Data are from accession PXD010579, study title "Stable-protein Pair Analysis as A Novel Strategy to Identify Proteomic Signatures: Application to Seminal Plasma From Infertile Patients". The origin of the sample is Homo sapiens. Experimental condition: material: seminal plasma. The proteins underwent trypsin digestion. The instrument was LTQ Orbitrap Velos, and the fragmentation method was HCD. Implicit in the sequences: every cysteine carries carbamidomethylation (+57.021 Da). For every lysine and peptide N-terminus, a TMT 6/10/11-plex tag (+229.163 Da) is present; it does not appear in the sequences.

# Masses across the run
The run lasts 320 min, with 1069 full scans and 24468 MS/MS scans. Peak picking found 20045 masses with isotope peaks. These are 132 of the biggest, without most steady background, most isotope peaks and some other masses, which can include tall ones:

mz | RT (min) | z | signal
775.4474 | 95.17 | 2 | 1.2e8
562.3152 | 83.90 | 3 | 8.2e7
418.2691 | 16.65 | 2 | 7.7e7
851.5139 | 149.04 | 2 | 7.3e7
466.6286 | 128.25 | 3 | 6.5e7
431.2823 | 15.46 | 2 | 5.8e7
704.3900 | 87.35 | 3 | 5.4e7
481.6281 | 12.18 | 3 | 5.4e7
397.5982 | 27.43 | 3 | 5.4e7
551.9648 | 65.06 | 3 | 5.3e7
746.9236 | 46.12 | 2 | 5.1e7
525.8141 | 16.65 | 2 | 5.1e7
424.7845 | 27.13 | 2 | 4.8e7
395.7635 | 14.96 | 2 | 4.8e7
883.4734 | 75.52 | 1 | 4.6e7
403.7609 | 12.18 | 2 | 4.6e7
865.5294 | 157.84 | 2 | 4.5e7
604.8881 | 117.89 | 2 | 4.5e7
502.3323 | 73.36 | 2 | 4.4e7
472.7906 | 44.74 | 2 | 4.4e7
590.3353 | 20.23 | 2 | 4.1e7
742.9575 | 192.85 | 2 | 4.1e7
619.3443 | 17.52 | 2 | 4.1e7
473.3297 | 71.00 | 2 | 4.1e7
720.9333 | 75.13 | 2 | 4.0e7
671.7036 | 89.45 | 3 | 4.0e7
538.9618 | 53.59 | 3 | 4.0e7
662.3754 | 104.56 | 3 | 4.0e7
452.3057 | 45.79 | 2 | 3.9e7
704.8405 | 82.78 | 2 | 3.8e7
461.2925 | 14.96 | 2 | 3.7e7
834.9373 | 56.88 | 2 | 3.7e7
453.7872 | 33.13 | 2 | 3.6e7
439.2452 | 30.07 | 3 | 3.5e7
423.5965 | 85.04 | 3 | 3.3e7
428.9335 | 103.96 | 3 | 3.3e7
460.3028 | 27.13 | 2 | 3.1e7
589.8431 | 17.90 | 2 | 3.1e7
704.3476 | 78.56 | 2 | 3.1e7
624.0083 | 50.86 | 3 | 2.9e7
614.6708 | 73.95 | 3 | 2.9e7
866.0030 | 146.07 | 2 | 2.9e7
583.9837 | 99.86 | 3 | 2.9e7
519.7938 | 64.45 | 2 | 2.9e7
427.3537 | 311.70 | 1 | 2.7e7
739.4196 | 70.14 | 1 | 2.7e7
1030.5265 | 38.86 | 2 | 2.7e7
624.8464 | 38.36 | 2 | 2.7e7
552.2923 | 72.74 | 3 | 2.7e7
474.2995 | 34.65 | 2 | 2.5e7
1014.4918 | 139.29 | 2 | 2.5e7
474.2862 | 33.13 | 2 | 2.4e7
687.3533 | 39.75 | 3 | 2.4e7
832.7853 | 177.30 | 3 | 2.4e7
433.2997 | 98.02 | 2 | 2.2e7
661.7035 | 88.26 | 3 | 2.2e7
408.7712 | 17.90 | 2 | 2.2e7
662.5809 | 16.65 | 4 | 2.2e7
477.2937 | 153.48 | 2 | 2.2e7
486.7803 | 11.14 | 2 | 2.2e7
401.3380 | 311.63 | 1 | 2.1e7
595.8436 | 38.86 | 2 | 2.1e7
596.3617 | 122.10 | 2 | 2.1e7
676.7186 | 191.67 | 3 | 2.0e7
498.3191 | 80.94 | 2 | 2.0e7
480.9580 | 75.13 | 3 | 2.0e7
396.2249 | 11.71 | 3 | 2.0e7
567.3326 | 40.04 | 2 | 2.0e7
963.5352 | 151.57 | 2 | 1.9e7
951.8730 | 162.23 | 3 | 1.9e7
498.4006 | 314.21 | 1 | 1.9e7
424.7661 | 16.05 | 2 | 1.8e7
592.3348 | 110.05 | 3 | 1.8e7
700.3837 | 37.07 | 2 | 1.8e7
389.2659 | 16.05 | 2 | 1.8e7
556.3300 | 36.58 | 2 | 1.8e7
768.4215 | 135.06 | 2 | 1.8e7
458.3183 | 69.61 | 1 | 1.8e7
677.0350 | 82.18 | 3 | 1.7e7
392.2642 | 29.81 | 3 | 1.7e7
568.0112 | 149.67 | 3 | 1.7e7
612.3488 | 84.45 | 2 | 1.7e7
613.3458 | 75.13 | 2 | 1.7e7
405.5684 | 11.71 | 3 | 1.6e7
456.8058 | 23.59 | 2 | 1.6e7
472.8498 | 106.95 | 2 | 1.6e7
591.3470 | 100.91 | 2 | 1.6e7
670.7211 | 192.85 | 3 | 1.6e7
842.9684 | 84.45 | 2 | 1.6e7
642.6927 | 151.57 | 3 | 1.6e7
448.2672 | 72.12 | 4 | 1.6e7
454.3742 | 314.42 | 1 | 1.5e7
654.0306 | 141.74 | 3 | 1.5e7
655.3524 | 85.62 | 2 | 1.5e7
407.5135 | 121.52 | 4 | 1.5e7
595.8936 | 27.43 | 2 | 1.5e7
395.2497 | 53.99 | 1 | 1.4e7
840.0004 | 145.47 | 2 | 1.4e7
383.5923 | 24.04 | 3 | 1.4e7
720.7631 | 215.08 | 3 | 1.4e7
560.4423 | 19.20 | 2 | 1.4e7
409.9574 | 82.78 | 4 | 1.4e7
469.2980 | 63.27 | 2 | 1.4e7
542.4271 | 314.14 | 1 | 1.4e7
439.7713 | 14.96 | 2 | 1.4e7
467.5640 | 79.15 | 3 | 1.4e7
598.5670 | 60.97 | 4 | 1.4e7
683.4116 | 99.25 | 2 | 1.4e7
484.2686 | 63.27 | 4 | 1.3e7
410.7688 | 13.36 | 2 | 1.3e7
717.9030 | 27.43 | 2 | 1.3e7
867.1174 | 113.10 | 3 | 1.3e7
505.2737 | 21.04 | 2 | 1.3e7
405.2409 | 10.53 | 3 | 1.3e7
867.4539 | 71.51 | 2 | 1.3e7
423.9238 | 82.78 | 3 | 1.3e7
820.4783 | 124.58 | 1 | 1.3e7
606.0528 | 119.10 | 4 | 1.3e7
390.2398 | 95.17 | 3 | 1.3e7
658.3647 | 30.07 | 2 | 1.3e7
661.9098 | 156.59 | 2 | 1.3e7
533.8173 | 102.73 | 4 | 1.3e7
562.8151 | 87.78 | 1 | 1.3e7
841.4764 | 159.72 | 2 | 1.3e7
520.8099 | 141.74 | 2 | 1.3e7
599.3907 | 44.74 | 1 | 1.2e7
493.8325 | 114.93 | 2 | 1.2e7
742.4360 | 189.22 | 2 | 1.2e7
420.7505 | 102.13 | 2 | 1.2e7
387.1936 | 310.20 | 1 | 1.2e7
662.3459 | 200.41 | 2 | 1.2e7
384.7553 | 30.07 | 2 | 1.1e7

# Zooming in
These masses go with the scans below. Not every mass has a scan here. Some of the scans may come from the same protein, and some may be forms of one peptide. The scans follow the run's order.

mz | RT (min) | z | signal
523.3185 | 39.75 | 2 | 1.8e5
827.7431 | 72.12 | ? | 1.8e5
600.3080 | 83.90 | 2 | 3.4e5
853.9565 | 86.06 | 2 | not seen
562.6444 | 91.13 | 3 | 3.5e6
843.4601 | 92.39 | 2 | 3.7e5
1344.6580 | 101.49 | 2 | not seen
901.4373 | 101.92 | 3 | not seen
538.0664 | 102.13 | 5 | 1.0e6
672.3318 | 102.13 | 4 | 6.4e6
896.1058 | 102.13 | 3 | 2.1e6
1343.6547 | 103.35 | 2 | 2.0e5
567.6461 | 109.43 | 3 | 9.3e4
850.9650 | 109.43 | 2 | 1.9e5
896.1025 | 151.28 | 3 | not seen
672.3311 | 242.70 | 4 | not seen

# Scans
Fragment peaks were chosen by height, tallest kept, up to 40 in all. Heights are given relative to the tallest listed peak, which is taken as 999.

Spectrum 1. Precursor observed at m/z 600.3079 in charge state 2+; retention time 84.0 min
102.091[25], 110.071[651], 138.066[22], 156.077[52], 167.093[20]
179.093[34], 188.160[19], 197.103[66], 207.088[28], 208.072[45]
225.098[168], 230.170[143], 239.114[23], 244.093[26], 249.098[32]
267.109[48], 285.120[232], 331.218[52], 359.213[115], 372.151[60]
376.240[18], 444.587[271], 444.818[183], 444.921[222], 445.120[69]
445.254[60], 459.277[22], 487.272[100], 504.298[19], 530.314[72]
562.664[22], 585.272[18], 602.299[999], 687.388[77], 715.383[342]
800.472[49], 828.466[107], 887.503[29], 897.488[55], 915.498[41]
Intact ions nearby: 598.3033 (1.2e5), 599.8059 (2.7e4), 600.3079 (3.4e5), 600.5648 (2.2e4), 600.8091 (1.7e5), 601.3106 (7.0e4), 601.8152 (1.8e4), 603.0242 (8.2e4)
Candidate: EQDLLSHE (99%)
Ion assignments: 110.071: immonium H; 197.103: int(SH-CO); 207.088: int(SH-H2O); 225.098: int(SH); 230.170: cleaved tag; 244.093: int(QD); 267.109: y2-H2O; 285.120: y2; 331.218: a1; 359.213: b1; 372.151: y3; 459.277: a2; 487.272: b2; 585.272: b3-NH3; 602.299: b3; 687.388: a4; 715.383: b4; 800.472: a5; 828.466: b5; 887.503: a6; 897.488: b6-H2O; 915.498: b6

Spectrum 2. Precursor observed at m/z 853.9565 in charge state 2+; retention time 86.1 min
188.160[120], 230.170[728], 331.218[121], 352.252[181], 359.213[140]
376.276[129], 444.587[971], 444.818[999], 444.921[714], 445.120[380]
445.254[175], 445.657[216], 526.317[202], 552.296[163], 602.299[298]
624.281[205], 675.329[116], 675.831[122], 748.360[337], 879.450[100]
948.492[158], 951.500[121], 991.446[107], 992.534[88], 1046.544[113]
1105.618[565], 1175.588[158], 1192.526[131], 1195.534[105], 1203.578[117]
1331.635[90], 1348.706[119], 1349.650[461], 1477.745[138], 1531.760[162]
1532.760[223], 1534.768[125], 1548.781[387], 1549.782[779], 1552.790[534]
Relative to scan 1, this peptide measures about 507.30 Da heavier. Shared peaks include scan 1's b1 and b3. Moved by the same mass: scan 1's y3 to 879.450 (y5 here).
Candidate: EQDLLSHEQK plus a sodium ion in place of a proton (+21.982 Da), site not determined (90%)
Ion assignments: 230.170: cleaved tag; 331.218: a1; 359.213: b1; 376.276: y1; 602.299: b3; 879.450: y5; 992.534: y6; 1105.618: y7; 1175.588: a8; 1203.578: b8; 1331.635: b9; 1348.706: y9

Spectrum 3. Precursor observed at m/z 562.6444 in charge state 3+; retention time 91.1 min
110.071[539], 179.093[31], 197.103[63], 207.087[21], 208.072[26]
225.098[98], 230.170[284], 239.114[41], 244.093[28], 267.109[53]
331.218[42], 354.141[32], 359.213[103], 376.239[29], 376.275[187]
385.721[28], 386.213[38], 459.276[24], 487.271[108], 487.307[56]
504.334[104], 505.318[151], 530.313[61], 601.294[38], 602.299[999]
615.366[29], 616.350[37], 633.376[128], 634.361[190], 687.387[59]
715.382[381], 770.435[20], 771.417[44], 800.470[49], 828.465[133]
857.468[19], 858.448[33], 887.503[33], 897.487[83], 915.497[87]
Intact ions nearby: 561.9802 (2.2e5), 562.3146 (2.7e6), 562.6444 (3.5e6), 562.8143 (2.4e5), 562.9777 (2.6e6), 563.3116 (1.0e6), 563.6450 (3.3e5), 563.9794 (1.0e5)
Candidate: EQDLLSHEQK at M+1 (65%); or EQDLLSHEQ[+0.9840]K (25%)
The 1 Da shift has two readings: isotope or deamidation.
Ion assignments for the leading candidate: 110.071: immonium H; 197.103: int(SH-CO); 207.087: int(SH-H2O); 225.098: int(SH); 230.170: cleaved tag; 239.114: int(HE-CO); 244.093: int(QD); 267.109: int(HE); 331.218: a1; 354.141: int(SHE); 359.213: b1; 376.275: y1; 385.721: y4(2+); 459.276: a2; 487.271: b2; 487.307: y2-NH3; 504.334: y2; 602.299: b3; 615.366: y3-H2O; 616.350: y3-NH3; 633.376: y3; 687.387: a4; 715.382: b4; 770.435: y4; 800.470: a5; 828.465: b5; 857.468: y5; 887.503: a6; 897.487: b6-H2O; 915.497: b6

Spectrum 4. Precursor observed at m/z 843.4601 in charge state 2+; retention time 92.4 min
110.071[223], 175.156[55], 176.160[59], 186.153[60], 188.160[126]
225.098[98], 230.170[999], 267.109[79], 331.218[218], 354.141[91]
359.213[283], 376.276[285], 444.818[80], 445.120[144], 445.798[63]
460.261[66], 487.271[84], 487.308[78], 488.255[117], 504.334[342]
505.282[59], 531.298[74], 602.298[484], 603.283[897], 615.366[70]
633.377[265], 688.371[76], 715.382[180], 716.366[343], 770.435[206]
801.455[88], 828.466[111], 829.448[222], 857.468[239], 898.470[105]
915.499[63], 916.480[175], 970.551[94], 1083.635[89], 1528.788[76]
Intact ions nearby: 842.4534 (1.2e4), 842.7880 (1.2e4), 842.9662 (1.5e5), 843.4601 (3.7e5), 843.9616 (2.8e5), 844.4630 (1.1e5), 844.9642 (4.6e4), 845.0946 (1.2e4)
Candidate: EQ[+0.9840]DLLSHEQK (98%)
Ion assignments: 110.071: immonium H; 225.098: int(SH); 230.170: cleaved tag; 267.109: int(HE); 331.218: a1; 354.141: int(SHE); 359.213: b1; 376.276: y1; 460.261: a2; 487.308: y2-NH3; 488.255: b2; 504.334: y2; 603.283: b3; 615.366: y3-H2O; 633.377: y3; 688.371: a4; 716.366: b4; 770.435: y4; 801.455: a5; 829.448: b5; 857.468: y5; 898.470: b6-H2O; 916.480: b6; 970.551: y6; 1083.635: y7

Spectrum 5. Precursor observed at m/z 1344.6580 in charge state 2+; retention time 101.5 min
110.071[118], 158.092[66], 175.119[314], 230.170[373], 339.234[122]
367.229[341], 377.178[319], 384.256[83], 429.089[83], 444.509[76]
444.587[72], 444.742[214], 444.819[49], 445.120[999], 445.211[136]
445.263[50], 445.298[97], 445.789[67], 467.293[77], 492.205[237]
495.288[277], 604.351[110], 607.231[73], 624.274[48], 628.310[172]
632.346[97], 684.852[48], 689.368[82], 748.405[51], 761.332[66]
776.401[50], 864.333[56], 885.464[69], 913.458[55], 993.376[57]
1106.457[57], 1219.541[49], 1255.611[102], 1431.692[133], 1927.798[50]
Candidate: HQHGSHGGLDIVIIEQEDDSDR at M+2 (99%)
Ion assignments: 110.071: immonium H; 158.092: y1-NH3; 175.119: y1; 230.170: cleaved tag; 339.234: a1; 367.229: b1; 377.178: y3; 467.293: a2; 492.205: y4; 495.288: b2; 604.351: a3; 607.231: y5; 632.346: b3; 684.852: b11(2+); 689.368: b4; 748.405: a5; 776.401: b5; 864.333: y7; 885.464: a6; 913.458: b6; 993.376: y8; 1106.457: y9; 1219.541: y10; 1255.611: b10; 1431.692: y12

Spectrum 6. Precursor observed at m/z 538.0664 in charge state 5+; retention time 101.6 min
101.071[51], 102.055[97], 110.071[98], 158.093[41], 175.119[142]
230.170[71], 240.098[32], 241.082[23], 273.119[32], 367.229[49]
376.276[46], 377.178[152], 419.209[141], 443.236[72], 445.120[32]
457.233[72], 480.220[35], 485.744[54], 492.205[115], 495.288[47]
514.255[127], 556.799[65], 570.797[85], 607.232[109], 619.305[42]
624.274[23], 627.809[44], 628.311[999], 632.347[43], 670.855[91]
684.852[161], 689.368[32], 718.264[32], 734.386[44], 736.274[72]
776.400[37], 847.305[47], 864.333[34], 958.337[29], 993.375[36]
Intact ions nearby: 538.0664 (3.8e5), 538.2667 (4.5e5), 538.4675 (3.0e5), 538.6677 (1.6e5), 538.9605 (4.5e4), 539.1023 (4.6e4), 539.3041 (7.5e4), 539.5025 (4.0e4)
Candidate: HQHGSHGGLDIVIIEQEDDSDR (99%)
Ion assignments: 101.071: immonium Q; 102.055: immonium E; 110.071: immonium H; 158.093: y1-NH3; 175.119: y1; 230.170: cleaved tag; 273.119: y2-NH3; 367.229: b1; 377.178: y3; 419.209: b10(3+); 457.233: b6(2+); 485.744: b7(2+); 492.205: y4; 495.288: b2; 514.255: b8(2+); 570.797: b9(2+); 607.232: y5; 619.305: b10-H2O(2+); 628.311: b10(2+); 632.347: b3; 684.852: b11(2+); 689.368: b4; 718.264: y6-H2O; 734.386: b12(2+); 736.274: y6; 776.400: b5; 847.305: y7-NH3; 864.333: y7; 993.375: y8

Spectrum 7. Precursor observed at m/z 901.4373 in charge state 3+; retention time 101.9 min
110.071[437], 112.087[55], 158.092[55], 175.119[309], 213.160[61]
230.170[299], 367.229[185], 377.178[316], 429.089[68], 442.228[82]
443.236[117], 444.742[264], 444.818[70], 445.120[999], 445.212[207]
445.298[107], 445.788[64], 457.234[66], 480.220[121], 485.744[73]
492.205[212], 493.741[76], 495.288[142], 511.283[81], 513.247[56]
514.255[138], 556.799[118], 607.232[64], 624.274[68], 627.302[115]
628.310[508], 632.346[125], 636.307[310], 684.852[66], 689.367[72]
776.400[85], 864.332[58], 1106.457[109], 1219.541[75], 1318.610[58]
Candidate: unknown

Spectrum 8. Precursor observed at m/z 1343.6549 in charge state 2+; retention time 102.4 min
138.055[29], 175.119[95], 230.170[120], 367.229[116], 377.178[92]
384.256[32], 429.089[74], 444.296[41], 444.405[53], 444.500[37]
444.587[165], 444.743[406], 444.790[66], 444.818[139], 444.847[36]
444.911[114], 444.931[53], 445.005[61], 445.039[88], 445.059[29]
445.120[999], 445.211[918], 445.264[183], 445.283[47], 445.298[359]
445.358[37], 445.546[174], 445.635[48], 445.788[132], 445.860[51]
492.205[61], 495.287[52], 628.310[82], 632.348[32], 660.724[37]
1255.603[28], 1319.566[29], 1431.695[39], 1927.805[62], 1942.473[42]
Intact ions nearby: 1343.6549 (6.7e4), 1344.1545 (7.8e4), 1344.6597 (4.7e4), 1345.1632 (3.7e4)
The same neutral mass as scan 6, in a different charge state. Shared peaks include that scan's b1, b2, b3, y1, y3 and y4.
Candidate: HQHGSHGGLDIVIIEQEDDSDR (90%)
Ion assignments: 175.119: y1; 230.170: cleaved tag; 367.229: b1; 377.178: y3; 492.205: y4; 495.287: b2; 632.348: b3; 1255.603: b10; 1431.695: y12

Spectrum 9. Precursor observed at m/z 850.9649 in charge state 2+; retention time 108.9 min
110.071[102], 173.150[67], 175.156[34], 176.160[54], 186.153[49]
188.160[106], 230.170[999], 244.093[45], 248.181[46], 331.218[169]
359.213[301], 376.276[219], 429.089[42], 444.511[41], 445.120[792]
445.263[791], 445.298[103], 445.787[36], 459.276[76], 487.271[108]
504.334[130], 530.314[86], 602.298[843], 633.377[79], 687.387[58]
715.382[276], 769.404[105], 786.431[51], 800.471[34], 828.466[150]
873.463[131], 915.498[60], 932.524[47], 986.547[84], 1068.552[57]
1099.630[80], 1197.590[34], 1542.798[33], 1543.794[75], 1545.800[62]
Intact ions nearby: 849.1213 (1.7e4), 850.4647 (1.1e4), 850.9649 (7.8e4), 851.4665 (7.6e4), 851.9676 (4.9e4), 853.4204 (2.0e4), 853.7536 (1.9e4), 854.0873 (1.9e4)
Against scan 2, the neutral mass is about 5.98 Da lighter. Shared peaks include scan 2's b1, b3 and y1. Shifted by that mass: scan 2's b8 to 1197.590, y5 to 873.463, y6 to 986.547, y7 to 1099.630.
Candidate: EQDLLSH[+15.9949]EQK (90%)
Ion assignments: 110.071: immonium H; 230.170: cleaved tag; 244.093: int(QD); 331.218: a1; 359.213: b1; 376.276: y1; 459.276: a2; 487.271: b2; 504.334: y2; 602.298: b3; 633.377: y3; 687.387: a4; 715.382: b4; 769.404: y4-NH3; 786.431: y4; 800.471: a5; 828.466: b5; 873.463: y5; 915.498: b6; 986.547: y6; 1068.552: b7; 1099.630: y7; 1197.590: b8

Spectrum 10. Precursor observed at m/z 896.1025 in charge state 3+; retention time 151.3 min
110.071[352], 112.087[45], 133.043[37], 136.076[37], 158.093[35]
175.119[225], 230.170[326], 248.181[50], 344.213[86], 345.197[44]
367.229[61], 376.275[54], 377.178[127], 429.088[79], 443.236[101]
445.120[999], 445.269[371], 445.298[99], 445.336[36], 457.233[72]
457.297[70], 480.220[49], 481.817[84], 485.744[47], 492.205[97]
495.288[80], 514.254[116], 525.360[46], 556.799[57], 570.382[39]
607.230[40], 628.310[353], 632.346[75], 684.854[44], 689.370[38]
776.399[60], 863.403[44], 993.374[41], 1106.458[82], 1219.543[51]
Same neutral mass as scan 8, at another charge, but 49 min later. Shared peaks include scan 8's b1, b2, b3, y1, y3 and y4.
Candidate: HQHGSHGGLDIVIIEQEDDSDR (99%)
Ion assignments: 110.071: immonium H; 112.087: immonium R-NH3; 158.093: y1-NH3; 175.119: y1; 230.170: cleaved tag; 367.229: b1; 377.178: y3; 457.233: b6(2+); 485.744: b7(2+); 492.205: y4; 495.288: b2; 514.254: b8(2+); 607.230: y5; 628.310: b10(2+); 632.346: b3; 684.854: b11(2+); 689.370: b4; 776.399: b5; 993.374: y8; 1106.458: y9; 1219.543: y10

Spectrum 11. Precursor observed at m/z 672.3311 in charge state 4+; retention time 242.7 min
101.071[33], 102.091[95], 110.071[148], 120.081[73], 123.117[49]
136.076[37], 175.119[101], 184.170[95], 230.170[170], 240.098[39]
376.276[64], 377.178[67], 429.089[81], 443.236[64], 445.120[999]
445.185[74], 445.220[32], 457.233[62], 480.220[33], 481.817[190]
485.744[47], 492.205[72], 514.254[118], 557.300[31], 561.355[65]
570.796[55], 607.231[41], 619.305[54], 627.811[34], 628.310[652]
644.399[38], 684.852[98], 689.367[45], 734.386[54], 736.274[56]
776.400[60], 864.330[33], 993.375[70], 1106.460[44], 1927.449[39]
Same neutral mass as scan 8, in a different charge state, but 140 min later. The peaks in common include that scan's y1, y3 and y4.
Candidate: HQHGSHGGLDIVIIEQEDDSDR (99%)
Ion assignments: 101.071: immonium Q; 110.071: immonium H; 175.119: y1; 230.170: cleaved tag; 377.178: y3; 457.233: b6(2+); 485.744: b7(2+); 492.205: y4; 514.254: b8(2+); 570.796: b9(2+); 607.231: y5; 619.305: b10-H2O(2+); 628.310: b10(2+); 684.852: b11(2+); 689.367: b4; 734.386: b12(2+); 736.274: y6; 776.400: b5; 864.330: y7; 993.375: y8; 1106.460: y9

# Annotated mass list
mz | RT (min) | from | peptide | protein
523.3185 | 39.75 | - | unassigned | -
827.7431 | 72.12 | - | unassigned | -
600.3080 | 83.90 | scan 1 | EQDLLSHE | SEMG1
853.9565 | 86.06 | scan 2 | EQDLLSHEQK, carrying a sodium ion in place of a proton (+21.982 Da) at an undetermined site | SEMG1
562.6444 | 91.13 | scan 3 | EQDLLSHEQK at M+1 (uncertain) | SEMG1
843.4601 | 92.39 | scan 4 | EQ[+0.9840]DLLSHEQK | SEMG1
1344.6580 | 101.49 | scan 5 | HQHGSHGGLDIVIIEQEDDSDR at M+2 | SEMG1
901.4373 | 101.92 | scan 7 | unassigned | -
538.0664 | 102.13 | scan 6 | HQHGSHGGLDIVIIEQEDDSDR | SEMG1
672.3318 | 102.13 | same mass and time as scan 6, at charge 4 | HQHGSHGGLDIVIIEQEDDSDR | SEMG1
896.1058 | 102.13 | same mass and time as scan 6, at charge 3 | HQHGSHGGLDIVIIEQEDDSDR | SEMG1
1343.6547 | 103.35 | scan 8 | HQHGSHGGLDIVIIEQEDDSDR | SEMG1
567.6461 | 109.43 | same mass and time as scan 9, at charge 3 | EQDLLSH[+15.9949]EQK | SEMG1
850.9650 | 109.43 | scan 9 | EQDLLSH[+15.9949]EQK | SEMG1
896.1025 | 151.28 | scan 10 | HQHGSHGGLDIVIIEQEDDSDR | SEMG1
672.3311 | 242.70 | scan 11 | HQHGSHGGLDIVIIEQEDDSDR | SEMG1

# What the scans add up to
- Scans 1, 2, 3, 4, 5, 6, 8, 9, 10 and 11: 3 peptides of Semenogelin-1 (SEMG1, P04279). These scans cover residues 414-423 and 426-447 of its 462 residues.